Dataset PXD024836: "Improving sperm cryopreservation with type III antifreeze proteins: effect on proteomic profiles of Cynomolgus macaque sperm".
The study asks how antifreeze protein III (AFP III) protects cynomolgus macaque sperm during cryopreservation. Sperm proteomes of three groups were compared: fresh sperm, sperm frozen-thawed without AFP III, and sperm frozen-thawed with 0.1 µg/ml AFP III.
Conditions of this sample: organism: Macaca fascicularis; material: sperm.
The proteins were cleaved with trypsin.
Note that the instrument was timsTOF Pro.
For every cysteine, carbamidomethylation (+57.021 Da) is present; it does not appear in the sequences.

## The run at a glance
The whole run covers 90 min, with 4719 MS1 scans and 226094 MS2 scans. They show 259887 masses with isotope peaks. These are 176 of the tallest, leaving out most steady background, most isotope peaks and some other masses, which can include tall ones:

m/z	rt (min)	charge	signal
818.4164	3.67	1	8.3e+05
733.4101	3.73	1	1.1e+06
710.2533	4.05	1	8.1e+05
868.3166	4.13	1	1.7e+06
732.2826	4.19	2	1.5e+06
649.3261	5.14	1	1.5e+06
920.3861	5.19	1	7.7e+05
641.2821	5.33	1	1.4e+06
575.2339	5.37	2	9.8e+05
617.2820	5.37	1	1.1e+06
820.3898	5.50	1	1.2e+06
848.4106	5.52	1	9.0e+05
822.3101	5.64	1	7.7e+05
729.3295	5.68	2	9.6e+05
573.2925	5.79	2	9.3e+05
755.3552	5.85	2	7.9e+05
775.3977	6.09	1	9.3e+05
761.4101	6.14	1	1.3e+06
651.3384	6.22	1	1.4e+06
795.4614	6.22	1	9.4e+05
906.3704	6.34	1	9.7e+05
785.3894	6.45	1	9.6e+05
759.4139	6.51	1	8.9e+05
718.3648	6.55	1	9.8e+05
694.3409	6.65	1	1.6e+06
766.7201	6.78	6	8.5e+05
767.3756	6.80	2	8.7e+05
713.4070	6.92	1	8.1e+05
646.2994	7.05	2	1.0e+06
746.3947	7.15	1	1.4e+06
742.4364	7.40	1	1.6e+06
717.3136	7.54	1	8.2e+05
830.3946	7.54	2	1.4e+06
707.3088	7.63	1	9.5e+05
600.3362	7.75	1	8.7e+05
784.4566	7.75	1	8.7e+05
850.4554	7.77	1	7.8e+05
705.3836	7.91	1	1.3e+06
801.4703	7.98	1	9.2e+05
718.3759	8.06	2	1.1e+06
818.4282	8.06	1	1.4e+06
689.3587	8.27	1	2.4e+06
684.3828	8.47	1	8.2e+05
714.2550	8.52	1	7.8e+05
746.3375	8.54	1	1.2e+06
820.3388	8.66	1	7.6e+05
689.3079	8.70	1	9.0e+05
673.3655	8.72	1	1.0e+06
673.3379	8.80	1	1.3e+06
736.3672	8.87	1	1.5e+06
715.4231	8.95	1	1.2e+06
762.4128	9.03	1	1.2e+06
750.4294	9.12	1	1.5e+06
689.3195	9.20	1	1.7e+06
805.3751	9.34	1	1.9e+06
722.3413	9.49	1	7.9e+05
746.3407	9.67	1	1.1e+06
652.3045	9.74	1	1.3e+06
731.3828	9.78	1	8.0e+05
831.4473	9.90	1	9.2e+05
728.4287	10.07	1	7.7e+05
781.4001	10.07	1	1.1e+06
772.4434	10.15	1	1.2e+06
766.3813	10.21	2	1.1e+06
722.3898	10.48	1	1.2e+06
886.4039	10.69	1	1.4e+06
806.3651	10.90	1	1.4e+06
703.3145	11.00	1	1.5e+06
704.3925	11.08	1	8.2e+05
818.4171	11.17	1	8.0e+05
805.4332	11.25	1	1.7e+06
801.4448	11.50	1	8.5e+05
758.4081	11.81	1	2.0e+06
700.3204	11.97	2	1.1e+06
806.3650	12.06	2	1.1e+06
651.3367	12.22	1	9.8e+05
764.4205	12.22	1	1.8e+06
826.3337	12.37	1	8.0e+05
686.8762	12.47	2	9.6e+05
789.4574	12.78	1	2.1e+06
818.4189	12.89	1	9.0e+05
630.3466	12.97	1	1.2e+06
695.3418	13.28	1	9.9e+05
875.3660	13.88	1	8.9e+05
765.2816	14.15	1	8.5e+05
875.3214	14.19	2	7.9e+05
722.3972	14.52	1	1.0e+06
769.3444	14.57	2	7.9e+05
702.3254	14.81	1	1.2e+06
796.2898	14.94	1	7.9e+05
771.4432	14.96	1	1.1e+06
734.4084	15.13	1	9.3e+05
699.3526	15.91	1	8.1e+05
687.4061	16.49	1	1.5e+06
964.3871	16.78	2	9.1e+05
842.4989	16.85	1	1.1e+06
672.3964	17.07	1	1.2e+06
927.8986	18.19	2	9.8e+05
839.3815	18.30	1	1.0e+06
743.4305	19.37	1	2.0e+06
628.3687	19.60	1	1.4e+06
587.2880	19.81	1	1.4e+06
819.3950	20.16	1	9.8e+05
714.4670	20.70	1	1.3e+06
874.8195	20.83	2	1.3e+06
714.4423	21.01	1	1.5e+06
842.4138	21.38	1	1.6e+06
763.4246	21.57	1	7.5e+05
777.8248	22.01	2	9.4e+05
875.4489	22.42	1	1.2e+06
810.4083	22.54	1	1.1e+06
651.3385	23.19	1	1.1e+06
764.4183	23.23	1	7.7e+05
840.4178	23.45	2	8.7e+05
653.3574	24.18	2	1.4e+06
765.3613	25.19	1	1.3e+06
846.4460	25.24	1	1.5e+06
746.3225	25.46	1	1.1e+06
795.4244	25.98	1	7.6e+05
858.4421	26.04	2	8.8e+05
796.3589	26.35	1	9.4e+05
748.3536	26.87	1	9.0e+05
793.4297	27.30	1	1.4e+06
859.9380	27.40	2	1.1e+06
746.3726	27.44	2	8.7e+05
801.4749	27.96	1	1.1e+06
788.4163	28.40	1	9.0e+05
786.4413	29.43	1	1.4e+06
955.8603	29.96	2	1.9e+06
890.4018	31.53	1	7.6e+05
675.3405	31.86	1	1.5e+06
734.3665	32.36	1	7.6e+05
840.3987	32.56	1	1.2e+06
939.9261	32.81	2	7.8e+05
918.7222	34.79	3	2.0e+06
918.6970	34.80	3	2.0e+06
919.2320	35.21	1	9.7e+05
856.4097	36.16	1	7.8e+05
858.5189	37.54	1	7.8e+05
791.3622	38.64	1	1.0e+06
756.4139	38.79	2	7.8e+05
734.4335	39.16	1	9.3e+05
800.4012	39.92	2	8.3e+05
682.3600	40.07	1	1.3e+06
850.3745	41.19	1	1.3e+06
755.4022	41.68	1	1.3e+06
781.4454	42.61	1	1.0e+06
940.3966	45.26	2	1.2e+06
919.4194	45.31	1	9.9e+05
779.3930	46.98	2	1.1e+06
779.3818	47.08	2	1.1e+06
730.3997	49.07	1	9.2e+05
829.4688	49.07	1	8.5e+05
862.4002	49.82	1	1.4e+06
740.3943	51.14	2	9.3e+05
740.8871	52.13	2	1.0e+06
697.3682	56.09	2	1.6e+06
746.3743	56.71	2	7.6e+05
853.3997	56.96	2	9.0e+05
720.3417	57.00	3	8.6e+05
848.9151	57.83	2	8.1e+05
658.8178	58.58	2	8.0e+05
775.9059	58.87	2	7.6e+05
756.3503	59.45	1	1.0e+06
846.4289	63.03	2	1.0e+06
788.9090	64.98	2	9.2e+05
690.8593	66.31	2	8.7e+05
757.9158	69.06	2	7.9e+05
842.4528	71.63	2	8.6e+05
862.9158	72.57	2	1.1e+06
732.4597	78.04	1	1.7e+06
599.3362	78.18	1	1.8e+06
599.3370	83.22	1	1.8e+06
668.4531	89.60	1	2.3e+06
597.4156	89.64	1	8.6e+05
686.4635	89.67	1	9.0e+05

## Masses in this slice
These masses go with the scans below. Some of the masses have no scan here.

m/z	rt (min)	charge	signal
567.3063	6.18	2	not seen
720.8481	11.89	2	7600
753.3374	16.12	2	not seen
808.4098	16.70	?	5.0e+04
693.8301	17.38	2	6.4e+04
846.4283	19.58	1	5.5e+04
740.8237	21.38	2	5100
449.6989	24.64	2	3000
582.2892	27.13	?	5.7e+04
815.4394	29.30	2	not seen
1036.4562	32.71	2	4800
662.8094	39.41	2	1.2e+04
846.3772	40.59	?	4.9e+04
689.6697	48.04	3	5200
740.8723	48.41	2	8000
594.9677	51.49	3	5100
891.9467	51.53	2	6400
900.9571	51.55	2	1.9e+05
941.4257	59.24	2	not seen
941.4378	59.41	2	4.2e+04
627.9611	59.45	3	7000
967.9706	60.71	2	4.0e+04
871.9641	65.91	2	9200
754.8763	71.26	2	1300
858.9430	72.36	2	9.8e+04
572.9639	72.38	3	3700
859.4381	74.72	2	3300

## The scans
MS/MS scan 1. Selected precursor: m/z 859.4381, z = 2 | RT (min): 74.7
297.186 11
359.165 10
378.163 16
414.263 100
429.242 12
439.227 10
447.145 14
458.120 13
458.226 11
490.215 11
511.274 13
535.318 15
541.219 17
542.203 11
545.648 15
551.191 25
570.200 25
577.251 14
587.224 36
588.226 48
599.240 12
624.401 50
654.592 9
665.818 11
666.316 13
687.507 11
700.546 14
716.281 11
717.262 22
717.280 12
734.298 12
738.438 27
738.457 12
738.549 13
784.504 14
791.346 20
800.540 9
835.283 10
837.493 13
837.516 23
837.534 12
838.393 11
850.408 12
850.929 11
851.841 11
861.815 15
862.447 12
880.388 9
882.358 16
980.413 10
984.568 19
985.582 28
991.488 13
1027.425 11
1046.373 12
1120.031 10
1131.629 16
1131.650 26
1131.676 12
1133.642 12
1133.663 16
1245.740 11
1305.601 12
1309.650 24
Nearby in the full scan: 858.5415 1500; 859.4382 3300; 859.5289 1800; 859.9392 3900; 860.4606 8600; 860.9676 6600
ID: EN(deam)DNLFFVNPIPLGK (0.65); ENDN(deam)LFFVNPIPLGK (0.20)
Peak assignments (best match): y4 = 414.263, y6 = 624.401, y7 = 738.457, y8 = 837.516, y9 = 984.568, y10 = 1131.650, b5 = 587.224, b6 = 734.298, b8 = 980.413, b5-NH3 = 570.200, b6-H2O = 716.281, b6-NH3 = 717.280, precursor-NH3++ = 850.929

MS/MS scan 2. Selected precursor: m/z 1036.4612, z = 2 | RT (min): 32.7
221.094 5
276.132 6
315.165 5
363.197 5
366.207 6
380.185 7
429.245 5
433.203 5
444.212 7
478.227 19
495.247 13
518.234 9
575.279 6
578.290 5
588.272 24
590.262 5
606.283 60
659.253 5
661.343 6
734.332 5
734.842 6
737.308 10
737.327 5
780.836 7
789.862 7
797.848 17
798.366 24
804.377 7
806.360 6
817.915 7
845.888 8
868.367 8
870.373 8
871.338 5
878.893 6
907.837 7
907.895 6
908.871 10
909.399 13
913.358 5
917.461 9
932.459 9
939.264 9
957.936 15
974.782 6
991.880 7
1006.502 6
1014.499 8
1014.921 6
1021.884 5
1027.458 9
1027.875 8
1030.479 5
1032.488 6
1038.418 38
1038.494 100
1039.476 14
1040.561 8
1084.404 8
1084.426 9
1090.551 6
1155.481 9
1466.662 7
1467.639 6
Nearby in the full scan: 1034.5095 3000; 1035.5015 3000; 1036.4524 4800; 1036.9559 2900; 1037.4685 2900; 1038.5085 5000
ID: SAVGYQPTLATDMGTM(ox)QER (0.85); SAVGYQPTLATDM(ox)GTMQER (0.10)
Peak assignments (best match): y6 = 737.327, y7 = 868.367, y9 = 1084.426, y10 = 1155.481, y13 = 1466.662, y14++ = 797.848, y16++ = 907.895, b4 = 315.165, b5 = 478.227, b6 = 606.283, b8 = 804.377, b9 = 917.461, y15-H2O++ = 870.373, b6-H2O = 588.272, a6 = 578.290, precursor-H2O++ = 1027.458

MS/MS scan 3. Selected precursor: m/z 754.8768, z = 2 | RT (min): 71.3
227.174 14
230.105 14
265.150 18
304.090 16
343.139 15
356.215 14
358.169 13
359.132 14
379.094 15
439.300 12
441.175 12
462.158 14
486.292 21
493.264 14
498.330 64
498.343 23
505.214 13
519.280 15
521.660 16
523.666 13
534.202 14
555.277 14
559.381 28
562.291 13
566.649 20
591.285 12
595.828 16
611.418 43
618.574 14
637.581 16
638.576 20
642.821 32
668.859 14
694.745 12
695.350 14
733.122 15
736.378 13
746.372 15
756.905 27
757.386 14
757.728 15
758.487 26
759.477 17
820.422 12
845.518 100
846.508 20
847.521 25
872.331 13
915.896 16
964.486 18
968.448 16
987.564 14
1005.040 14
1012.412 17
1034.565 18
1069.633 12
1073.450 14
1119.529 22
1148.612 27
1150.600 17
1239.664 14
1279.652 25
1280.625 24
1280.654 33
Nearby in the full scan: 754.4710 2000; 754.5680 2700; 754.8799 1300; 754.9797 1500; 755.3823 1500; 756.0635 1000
ID: TQMDGMSFLPILR (0.99)
Peak assignments: y4 = 498.343, y5 = 611.418, y6 = 758.487, y7 = 845.518, y10 = 1148.612, y11 = 1279.652, y12-H2O++ = 695.350, b3-H2O = 343.139, precursor-NH3++ = 746.372, y11 isotope = 1280.654

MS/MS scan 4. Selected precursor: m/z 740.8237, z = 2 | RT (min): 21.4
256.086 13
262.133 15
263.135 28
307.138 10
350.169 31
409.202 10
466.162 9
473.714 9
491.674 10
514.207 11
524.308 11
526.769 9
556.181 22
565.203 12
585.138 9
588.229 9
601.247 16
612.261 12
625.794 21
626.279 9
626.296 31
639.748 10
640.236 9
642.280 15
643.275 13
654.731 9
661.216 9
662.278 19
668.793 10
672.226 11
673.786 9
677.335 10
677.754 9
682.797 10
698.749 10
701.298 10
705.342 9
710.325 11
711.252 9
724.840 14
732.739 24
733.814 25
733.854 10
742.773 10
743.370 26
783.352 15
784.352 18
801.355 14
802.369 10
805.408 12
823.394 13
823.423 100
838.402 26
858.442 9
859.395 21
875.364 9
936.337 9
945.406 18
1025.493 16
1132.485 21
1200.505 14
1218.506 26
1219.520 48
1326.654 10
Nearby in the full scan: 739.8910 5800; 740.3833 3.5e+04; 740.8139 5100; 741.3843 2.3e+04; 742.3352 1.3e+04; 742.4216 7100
ID: THSTSSSLGSGESPF (0.55)
Peak assignments: y2 = 263.135, y3 = 350.169, b6 = 601.247, b13 = 1218.506, y7-H2O = 662.278, b8-H2O = 783.352, b13-H2O = 1200.505

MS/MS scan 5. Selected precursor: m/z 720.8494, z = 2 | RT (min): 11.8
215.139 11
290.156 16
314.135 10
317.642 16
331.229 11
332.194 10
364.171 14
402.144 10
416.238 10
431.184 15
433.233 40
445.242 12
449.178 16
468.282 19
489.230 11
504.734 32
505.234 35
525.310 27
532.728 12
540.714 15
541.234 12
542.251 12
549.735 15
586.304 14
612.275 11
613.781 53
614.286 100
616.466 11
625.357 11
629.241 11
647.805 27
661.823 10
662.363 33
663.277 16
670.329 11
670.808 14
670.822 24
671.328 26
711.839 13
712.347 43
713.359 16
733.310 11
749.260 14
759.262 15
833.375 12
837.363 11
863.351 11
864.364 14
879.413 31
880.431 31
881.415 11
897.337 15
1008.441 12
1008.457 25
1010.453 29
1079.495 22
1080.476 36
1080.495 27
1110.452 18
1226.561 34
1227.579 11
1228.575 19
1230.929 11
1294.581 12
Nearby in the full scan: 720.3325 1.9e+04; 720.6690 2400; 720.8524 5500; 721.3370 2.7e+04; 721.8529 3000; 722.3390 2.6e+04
ID: TIFAEGCHGHLAK (0.99)
Peak assignments: y3 = 331.229, y4 = 468.282, y5 = 525.310, y6 = 662.363, y8 = 879.413, y9 = 1008.457, y9++ = 504.734, y10 = 1079.495, y11 = 1226.561, y11++ = 613.781, y12++ = 670.329, b2 = 215.139, b4 = 433.233, b10 = 1110.452, b11++ = 612.275, b12 = 1294.581, b12++ = 647.805, y12-NH3++ = 661.823, precursor-H2O++ = 711.839, precursor-NH3++ = 712.347, int(IFA) = 332.194, y9++ isotope = 505.234, y10 isotope = 1080.495

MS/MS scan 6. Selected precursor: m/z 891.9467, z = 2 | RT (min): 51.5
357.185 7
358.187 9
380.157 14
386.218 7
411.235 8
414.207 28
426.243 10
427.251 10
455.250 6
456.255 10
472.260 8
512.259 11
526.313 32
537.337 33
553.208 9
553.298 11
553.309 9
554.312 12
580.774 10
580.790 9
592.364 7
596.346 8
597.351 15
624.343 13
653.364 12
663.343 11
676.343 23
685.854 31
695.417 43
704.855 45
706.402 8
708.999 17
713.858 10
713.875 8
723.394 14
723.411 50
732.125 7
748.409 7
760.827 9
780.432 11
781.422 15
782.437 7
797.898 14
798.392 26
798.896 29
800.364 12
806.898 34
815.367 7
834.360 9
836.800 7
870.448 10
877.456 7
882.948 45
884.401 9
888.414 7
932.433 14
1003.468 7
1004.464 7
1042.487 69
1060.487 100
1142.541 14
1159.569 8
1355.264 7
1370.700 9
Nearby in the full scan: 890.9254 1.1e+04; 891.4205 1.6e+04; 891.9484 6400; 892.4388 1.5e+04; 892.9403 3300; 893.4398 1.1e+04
ID: AVWGPLVGAVDQGTSST(-h2o)R (0.10); AVWGPLVGAVDQGT(-h2o)SSTR (0.10); AVWGPLVGAVDQGTSS(-h2o)TR (0.05); AVWGPLVGAVDQGTS(-h2o)STR (0.05)
Peak assignments (best match): y9 = 932.433, y10 = 1003.468, y11 = 1060.487, y15++ = 713.858, y16++ = 806.898, b3 = 357.185, b4 = 414.207, b6 = 624.343, b7 = 723.411, b8 = 780.432, y11-H2O = 1042.487, y12-NH3 = 1142.541, y14-H2O++ = 676.343, y15-H2O++ = 704.855, y16-H2O++ = 797.898, y16-NH3++ = 798.392, a6 = 596.346, a7 = 695.417, precursor-H2O++ = 882.948, int(PLVGAV) = 537.337, y16-NH3++ isotope = 798.896, y10 isotope = 1004.464

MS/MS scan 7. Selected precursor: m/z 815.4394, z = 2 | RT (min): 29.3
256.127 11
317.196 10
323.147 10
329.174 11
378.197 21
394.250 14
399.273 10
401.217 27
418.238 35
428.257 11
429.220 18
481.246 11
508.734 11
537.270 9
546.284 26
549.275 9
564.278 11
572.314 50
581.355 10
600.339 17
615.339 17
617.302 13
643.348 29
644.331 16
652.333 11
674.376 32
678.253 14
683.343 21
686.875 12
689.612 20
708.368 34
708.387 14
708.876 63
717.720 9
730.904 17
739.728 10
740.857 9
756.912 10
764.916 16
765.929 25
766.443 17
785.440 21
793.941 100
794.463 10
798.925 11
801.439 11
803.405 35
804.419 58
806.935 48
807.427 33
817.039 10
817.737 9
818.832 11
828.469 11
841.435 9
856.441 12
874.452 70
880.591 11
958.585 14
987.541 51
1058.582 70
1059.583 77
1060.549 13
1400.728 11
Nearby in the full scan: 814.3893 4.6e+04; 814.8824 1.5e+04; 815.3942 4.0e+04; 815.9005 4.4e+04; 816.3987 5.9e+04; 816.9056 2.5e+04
ID: TLWK(carb)ALAEKPASSGK (0.90)
Peak assignments: y4 = 378.197, y6 = 546.284, y7 = 674.376, y8 = 803.405, y9 = 874.452, y10 = 987.541, y11 = 1058.582, y12++ = 615.339, y13++ = 708.387, y14++ = 764.916, b3 = 401.217, b4 = 572.314, b5 = 643.348, y7-NH3++ = 329.174, y9-H2O = 856.441, y9-NH3++ = 429.220, precursor-NH3++ = 806.935, int(PAS) = 256.127, y11 isotope = 1059.583

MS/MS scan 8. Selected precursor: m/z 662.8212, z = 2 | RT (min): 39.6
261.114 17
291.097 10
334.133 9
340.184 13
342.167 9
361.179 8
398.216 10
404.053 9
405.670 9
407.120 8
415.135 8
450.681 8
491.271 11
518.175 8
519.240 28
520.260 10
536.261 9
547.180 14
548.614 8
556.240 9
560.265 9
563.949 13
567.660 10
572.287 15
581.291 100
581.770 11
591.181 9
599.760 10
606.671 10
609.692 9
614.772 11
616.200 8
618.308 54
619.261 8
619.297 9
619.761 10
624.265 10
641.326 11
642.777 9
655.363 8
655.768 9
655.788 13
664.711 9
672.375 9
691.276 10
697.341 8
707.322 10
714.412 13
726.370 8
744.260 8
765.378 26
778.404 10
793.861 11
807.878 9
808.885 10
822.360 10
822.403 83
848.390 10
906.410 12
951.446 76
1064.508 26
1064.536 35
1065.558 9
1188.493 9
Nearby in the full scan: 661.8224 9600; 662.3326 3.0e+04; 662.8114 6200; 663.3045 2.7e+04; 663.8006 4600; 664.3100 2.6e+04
ID: YPLEGFVTENR (0.99)
Peak assignments: y4 = 519.240, y5 = 618.308, y6 = 765.378, y7 = 822.403, y8 = 951.446, y9 = 1064.536, y10++ = 581.291, b5 = 560.265, b6 = 707.322, y10-H2O++ = 572.287, int(PLE) = 340.184

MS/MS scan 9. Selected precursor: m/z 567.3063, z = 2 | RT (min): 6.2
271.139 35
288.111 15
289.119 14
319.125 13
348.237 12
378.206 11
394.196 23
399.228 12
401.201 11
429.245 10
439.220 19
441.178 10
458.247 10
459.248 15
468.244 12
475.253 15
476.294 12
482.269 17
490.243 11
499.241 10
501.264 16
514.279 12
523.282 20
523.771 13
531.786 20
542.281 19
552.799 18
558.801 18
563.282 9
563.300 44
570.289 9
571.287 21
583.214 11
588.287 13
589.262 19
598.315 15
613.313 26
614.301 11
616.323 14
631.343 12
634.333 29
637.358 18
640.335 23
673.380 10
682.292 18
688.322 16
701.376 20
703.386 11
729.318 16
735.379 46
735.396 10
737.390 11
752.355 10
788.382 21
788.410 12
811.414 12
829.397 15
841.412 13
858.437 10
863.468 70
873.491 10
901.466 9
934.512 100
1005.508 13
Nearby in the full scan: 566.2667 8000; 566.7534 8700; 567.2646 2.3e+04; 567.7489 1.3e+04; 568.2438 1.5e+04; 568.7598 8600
ID: AQAKTASELSK (0.99)
Peak assignments: y5 = 563.300, y6 = 634.333, y7 = 735.396, y8 = 863.468, y9 = 934.512, y10++ = 531.786, b3 = 271.139, b4 = 399.228, b8++ = 394.196, y4-H2O = 458.247, y4-NH3 = 459.248, y6-H2O = 616.323, y10-NH3++ = 523.282, b5-H2O = 482.269, b7-H2O = 640.335, precursor-NH3++ = 558.801, int(ASEL) = 401.201

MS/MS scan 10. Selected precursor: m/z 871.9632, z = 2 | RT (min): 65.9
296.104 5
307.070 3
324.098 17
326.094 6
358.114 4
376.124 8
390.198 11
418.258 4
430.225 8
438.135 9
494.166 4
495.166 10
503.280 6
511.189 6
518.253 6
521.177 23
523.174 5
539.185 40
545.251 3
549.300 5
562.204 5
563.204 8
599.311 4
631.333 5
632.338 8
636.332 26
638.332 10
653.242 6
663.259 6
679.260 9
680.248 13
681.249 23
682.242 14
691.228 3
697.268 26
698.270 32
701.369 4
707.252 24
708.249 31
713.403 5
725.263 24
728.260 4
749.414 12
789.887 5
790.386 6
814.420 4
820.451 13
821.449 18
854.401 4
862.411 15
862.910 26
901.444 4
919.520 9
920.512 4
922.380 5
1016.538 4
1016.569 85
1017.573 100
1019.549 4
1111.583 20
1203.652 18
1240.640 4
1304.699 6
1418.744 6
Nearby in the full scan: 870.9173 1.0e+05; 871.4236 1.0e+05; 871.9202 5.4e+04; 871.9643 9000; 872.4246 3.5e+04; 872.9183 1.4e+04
ID: IFEIQPISGVLDPGEK via the M+1 peak (0.80)
Peak assignments: y4 = 430.225, y5 = 545.251, y8 = 814.420, y9 = 901.444, y11 = 1111.583, b3 = 390.198, b4 = 503.280, b5 = 631.333, b5 isotope = 632.338

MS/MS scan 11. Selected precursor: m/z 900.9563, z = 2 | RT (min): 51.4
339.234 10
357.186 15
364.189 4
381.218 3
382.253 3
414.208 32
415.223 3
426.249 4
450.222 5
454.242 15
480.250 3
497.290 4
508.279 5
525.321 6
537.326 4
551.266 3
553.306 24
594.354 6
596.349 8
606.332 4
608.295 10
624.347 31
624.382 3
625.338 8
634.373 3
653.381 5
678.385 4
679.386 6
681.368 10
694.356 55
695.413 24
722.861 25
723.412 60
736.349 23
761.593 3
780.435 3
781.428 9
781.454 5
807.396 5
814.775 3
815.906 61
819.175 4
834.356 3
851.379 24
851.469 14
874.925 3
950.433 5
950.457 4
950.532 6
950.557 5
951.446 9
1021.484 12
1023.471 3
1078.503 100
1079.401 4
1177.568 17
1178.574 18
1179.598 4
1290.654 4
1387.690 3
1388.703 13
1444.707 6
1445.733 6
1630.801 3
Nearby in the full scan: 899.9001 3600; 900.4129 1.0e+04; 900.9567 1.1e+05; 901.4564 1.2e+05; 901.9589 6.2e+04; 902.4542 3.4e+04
ID: AVWGPLVGAVDQGTSSTR (0.99)
Peak assignments: y4 = 450.222, y5 = 551.266, y6 = 608.295, y7 = 736.349, y8 = 851.379, y9 = 950.457, y10 = 1021.484, y11 = 1078.503, y12 = 1177.568, y13 = 1290.654, y14 = 1387.690, y14++ = 694.356, y15++ = 722.861, y16 = 1630.801, y16++ = 815.906, b3 = 357.186, b4 = 414.208, b6 = 624.347, b7 = 723.412, b8 = 780.435, b9 = 851.469, b10 = 950.532, y8-NH3 = 834.356, y16-NH3++ = 807.396, b6-H2O = 606.332, a6 = 596.349, a7 = 695.413, int(WGPL) = 454.242, y12 isotope = 1178.574

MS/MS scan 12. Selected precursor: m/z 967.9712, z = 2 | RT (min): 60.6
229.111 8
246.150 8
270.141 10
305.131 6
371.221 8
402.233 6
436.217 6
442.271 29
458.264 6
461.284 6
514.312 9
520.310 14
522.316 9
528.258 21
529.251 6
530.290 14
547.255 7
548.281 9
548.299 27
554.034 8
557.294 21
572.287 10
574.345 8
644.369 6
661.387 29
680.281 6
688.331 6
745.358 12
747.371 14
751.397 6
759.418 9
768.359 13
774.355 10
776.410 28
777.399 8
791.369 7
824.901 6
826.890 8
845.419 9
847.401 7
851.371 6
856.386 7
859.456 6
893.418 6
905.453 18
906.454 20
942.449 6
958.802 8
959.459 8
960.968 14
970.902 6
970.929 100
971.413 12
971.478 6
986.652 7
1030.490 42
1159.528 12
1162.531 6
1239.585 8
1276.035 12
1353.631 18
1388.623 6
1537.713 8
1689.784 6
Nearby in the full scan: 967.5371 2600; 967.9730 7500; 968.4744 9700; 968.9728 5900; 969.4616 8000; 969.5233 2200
ID: SSIIFLDEPSTGMDPVAR (0.90)
Peak assignments: y2 = 246.150, y4 = 442.271, y5 = 557.294, y6 = 688.331, y7 = 745.358, y10 = 1030.490, y11 = 1159.528, b5 = 548.299, b6 = 661.387, b7 = 776.410, b8 = 905.453, b16 = 1689.784, b3-H2O = 270.141, b5-H2O = 530.290, a5 = 520.310, precursor-NH3++ = 959.459, b8 isotope = 906.454

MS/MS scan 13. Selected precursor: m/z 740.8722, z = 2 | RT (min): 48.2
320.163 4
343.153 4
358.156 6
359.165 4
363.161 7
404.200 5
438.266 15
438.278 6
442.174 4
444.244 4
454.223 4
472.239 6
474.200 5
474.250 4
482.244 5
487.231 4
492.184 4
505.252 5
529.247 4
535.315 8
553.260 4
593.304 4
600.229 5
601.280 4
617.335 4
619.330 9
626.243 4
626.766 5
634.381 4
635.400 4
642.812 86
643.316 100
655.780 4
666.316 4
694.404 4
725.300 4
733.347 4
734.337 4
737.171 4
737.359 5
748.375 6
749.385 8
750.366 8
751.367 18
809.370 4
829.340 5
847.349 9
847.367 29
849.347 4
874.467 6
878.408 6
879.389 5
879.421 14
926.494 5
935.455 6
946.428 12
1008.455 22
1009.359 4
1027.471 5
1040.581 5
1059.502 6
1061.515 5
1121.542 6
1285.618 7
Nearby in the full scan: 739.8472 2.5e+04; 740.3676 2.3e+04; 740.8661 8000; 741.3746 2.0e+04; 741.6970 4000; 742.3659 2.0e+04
ID: PVPQLVPETEDEK (0.60)
Peak assignments: y7 = 847.367, y8 = 946.428, y9 = 1059.502, y11++ = 642.812, b5 = 535.315, b6 = 634.381, y7-H2O = 829.340, int(VPQL) = 438.266, y11++ isotope = 643.316

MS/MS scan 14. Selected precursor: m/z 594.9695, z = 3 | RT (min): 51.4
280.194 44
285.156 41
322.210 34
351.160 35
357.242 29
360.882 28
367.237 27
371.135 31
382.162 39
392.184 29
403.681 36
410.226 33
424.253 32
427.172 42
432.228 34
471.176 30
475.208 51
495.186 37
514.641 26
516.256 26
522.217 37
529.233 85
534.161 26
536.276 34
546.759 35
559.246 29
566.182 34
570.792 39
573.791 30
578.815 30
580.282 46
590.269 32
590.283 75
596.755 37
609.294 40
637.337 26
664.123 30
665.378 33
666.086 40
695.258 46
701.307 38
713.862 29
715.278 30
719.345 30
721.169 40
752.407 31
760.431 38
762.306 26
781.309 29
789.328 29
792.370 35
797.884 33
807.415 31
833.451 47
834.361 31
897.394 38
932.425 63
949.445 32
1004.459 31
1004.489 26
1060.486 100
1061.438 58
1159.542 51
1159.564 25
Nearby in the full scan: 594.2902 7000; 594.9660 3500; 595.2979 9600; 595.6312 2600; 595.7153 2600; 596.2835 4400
ID: AVWGPLVGAVDQGTSST(-h2o)R (0.10); AVWGPLVGAVDQGT(-h2o)SSTR (0.10); AVWGPLVGAVDQGTS(-h2o)STR (0.10); AVWGPLVGAVDQGTSS(-h2o)TR (0.10)
Peak assignments (best match): y4 = 432.228, y6 = 590.283, y9 = 932.425, y11 = 1060.486, y12 = 1159.564, y12++ = 580.282, y15++ = 713.862, y7-NH3 = 701.307, y7-NH3++ = 351.160, y16-H2O++ = 797.884, b9-H2O = 833.451

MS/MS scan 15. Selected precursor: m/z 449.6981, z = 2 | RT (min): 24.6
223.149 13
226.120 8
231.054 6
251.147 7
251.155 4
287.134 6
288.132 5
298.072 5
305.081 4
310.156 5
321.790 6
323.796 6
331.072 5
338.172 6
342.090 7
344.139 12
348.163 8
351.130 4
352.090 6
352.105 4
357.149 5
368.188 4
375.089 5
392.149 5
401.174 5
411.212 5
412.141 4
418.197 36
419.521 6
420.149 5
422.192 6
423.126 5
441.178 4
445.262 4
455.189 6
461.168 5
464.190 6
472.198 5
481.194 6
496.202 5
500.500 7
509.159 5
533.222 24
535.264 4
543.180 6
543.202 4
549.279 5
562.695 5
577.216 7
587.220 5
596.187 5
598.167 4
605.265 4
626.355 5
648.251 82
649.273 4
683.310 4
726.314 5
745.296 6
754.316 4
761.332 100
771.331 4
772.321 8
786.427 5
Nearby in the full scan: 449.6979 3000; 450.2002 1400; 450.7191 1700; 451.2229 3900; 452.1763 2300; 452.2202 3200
ID: HLDDNER (0.98)
Peak assignments: y3 = 418.197, y4 = 533.222, y5 = 648.251, y6 = 761.332, b2 = 251.147, b4 = 481.194, y2-NH3 = 287.134, y3-NH3 = 401.174, b3-H2O = 348.163, a2 = 223.149, a3 = 338.172, precursor-NH3++ = 441.178, int(LDD) = 344.139

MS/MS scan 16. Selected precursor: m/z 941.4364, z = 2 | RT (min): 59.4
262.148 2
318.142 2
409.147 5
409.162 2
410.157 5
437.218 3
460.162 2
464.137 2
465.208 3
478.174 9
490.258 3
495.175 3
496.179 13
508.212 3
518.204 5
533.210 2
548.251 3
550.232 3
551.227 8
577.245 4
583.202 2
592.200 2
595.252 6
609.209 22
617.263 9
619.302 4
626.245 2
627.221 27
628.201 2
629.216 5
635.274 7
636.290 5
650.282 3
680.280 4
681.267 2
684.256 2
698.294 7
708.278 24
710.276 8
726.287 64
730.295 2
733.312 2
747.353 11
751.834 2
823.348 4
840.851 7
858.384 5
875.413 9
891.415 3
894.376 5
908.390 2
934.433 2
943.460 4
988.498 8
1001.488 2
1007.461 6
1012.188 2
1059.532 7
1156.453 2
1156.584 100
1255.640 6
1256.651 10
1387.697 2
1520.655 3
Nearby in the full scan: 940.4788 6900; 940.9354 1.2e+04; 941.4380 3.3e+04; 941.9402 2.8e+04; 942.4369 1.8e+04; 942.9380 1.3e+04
ID: TCFSMVPALQQELDSR (0.90)
Peak assignments: y2 = 262.148, y4 = 490.258, y5 = 619.302, y6 = 747.353, y7 = 875.413, y8 = 988.498, y9 = 1059.532, y10 = 1156.584, y11 = 1255.640, b3 = 409.147, b4 = 496.179, b5 = 627.221, b6 = 726.287, b7 = 823.348, b8 = 894.376, b9 = 1007.461, y7-NH3 = 858.384, b4-H2O = 478.174, b5-H2O = 609.209, b6-H2O = 708.278, a6 = 698.294, int(FSMV) = 465.208

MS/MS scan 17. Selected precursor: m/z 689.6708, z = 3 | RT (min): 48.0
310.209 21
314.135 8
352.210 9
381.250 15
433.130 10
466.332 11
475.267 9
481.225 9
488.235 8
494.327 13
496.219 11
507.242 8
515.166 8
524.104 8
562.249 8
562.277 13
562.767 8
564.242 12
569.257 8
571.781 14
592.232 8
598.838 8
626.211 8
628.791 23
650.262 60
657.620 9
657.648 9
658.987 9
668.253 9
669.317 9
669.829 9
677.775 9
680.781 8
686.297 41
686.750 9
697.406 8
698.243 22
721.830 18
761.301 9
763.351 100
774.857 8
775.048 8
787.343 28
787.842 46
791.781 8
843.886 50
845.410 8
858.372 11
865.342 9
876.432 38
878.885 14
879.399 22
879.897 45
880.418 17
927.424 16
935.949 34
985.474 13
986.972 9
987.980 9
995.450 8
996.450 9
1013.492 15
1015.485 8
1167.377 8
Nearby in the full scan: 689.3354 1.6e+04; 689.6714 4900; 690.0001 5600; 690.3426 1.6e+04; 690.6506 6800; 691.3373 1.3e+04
ID: PVLALMADDQHIISGSEDR (0.99)
Peak assignments: y6 = 650.262, y7 = 763.351, y8 = 876.432, y9 = 1013.492, y9++ = 507.242, y11++ = 628.791, y12++ = 686.297, y13++ = 721.830, y14++ = 787.343, y15++ = 843.886, y16++ = 879.399, y17++ = 935.949, y18++ = 985.474, b3 = 310.209, b4 = 381.250, b5 = 494.327, y9-NH3 = 996.450, y10-H2O++ = 562.277, y10-NH3++ = 562.767, y17-NH3++ = 927.424, b17-H2O++ = 880.418, a5 = 466.332, y14++ isotope = 787.842, y16++ isotope = 879.897

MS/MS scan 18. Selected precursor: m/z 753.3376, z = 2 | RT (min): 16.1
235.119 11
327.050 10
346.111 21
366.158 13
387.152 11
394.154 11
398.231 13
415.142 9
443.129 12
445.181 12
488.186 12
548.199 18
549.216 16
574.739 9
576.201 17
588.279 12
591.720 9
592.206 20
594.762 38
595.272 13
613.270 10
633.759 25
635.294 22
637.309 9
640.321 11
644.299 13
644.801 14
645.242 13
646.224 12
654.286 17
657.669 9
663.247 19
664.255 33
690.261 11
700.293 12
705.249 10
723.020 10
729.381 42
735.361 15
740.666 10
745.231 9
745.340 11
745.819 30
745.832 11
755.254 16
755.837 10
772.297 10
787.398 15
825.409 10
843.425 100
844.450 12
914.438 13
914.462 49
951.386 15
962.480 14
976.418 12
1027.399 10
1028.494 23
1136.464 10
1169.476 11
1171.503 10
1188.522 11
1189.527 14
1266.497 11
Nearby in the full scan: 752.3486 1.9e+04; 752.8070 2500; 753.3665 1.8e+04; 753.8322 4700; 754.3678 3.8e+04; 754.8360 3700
ID: SMVCNAGGPTNLER (0.90)
Peak assignments: y6 = 729.381, y8 = 843.425, y9 = 914.462, y10 = 1028.494, y11 = 1188.522, y11++ = 594.762, y12++ = 644.299, b5 = 592.206, b6 = 663.247, y8-H2O = 825.409, y11-NH3 = 1171.503, y12-H2O++ = 635.294, b6-H2O = 645.242, b6-NH3 = 646.224, int(CNA) = 346.111, int(VCNA) = 445.181, y12++ isotope = 644.801, y11 isotope = 1189.527

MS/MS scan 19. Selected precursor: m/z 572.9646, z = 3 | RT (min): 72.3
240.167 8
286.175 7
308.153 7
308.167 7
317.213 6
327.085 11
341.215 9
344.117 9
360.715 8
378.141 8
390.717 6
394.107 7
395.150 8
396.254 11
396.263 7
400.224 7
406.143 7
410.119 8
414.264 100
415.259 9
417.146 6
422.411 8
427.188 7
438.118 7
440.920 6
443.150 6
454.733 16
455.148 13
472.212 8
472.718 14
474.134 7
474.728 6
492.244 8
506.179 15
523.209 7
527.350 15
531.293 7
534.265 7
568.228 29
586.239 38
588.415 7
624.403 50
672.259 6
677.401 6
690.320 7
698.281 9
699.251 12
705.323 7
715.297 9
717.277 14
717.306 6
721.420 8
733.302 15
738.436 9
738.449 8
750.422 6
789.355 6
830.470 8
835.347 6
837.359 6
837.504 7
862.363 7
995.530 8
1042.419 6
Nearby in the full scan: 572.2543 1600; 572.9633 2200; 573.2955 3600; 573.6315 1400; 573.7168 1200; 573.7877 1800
ID: ENDNLFFVNPIPLGK (0.99)
Peak assignments: y3 = 317.213, y4 = 414.264, y5 = 527.350, y6 = 624.403, y7 = 738.449, y8 = 837.504, b5 = 586.239, b6 = 733.302, y4-H2O = 396.254, y7-NH3 = 721.420, b4-H2O = 455.148, b5-H2O = 568.228, b6-H2O = 715.297, b7-H2O = 862.363, int(NDN) = 344.117

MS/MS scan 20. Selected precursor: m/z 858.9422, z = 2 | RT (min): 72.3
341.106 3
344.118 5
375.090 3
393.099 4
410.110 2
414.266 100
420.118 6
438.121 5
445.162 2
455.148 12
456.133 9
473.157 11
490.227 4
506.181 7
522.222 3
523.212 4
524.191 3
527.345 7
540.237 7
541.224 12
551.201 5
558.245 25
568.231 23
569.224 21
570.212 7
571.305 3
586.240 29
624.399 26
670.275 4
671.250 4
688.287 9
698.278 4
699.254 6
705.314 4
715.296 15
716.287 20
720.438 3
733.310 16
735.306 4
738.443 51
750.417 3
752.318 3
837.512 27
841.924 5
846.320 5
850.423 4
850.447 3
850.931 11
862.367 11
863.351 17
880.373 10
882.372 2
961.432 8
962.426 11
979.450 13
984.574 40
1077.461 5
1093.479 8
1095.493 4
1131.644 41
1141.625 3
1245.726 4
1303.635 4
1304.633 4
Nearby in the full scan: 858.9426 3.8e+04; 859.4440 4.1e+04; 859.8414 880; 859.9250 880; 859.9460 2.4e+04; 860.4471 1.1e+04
The same neutral mass as scan 19, at another charge and at about the same time. Shared peaks include scan 19's b5, b6, y4, y5, y6, y7 and y8.
ID: ENDNLFFVNPIPLGK (0.99)
Peak assignments: y4 = 414.266, y5 = 527.345, y6 = 624.399, y7 = 738.443, y8 = 837.512, y9 = 984.574, y10 = 1131.644, b4 = 473.157, b5 = 586.240, b6 = 733.310, b7 = 880.373, b8 = 979.450, b9 = 1093.479, b11 = 1303.635, b3-H2O = 341.106, b4-H2O = 455.148, b4-NH3 = 456.133, b5-H2O = 568.231, b5-NH3 = 569.224, b6-H2O = 715.296, b6-NH3 = 716.287, b7-H2O = 862.367, b7-NH3 = 863.351, b8-H2O = 961.432, b8-NH3 = 962.426, a4 = 445.162, a5 = 558.245, a6 = 705.314, precursor-NH3++ = 850.423, int(NDN) = 344.118, int(DNLF) = 490.227, b11 isotope = 1304.633

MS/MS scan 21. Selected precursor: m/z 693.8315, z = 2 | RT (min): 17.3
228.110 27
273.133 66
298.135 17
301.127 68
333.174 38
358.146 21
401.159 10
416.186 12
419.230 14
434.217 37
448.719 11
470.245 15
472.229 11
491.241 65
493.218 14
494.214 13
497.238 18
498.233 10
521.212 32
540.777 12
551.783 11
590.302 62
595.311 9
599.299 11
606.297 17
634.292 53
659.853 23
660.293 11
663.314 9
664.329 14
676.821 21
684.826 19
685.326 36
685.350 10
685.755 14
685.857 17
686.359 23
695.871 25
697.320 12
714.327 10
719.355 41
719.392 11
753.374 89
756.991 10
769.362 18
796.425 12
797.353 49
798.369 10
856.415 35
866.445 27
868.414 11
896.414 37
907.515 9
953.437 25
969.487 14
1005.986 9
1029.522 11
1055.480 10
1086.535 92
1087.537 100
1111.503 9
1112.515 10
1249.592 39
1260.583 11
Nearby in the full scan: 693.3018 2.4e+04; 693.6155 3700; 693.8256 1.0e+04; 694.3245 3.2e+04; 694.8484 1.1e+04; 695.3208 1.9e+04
ID: HYGYIYVGTGEK (0.99)
Peak assignments: y3 = 333.174, y4 = 434.217, y5 = 491.241, y6 = 590.302, y7 = 753.374, y8 = 866.445, y9 = 1029.522, y10 = 1086.535, y11 = 1249.592, b2 = 301.127, b3 = 358.146, b4 = 521.212, b5 = 634.292, b6 = 797.353, b7 = 896.414, b7++ = 448.719, b8 = 953.437, b10 = 1111.503, a2 = 273.133, a4 = 493.218, a5 = 606.297, a6 = 769.362, precursor-H2O++ = 684.826, precursor-NH3++ = 685.326, y10 isotope = 1087.537, b10 isotope = 1112.515

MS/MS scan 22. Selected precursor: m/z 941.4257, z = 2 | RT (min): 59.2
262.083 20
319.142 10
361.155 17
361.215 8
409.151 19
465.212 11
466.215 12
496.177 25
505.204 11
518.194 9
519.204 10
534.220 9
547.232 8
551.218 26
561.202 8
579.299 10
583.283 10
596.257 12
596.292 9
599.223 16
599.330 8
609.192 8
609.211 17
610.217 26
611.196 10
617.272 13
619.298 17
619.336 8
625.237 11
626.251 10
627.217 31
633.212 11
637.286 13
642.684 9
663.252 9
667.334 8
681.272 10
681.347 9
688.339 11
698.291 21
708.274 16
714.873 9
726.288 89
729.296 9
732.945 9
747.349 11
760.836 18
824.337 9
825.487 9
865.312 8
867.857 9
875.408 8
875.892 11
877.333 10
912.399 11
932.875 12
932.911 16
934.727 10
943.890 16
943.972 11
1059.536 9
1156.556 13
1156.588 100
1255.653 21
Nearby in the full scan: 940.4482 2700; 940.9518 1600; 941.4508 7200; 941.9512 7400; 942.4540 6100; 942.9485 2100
ID: MISEAIKTNAPSCTVEM (0.60)
Peak assignments: y6 = 726.288, b10 = 1059.536, b11 = 1156.588, y6-H2O = 708.274, precursor-NH3++ = 932.911, int(CTV) = 361.155

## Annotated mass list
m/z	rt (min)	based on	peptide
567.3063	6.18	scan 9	AQAKTASELSK
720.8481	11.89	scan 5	TIFAEGCHGHLAK
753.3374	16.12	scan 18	SMVCNAGGPTNLER
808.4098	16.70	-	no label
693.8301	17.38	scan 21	HYGYIYVGTGEK
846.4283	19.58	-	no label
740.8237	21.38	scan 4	THSTSSSLGSGESPF (uncertain)
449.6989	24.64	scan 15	HLDDNER
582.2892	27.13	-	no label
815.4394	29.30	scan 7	TLWK(carb)ALAEKPASSGK
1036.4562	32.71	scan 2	SAVGYQPTLATDMGTM(ox)QER (site uncertain)
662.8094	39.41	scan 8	YPLEGFVTENR
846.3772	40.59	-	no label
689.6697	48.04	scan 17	PVLALMADDQHIISGSEDR
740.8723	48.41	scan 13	PVPQLVPETEDEK (uncertain)
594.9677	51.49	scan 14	AVWGPLVGAVDQGTSST(-h2o)R (only a guess)
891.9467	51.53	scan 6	AVWGPLVGAVDQGTSST(-h2o)R (only a guess)
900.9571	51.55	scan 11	AVWGPLVGAVDQGTSSTR
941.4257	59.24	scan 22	MISEAIKTNAPSCTVEM (uncertain)
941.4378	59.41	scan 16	TCFSMVPALQQELDSR
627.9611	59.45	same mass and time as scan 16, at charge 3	TCFSMVPALQQELDSR
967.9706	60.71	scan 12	SSIIFLDEPSTGMDPVAR
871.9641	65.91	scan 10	IFEIQPISGVLDPGEK via the M+1 peak (uncertain)
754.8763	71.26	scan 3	TQMDGMSFLPILR
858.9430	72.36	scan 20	ENDNLFFVNPIPLGK
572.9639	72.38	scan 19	ENDNLFFVNPIPLGK
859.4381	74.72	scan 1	EN(deam)DNLFFVNPIPLGK (site uncertain)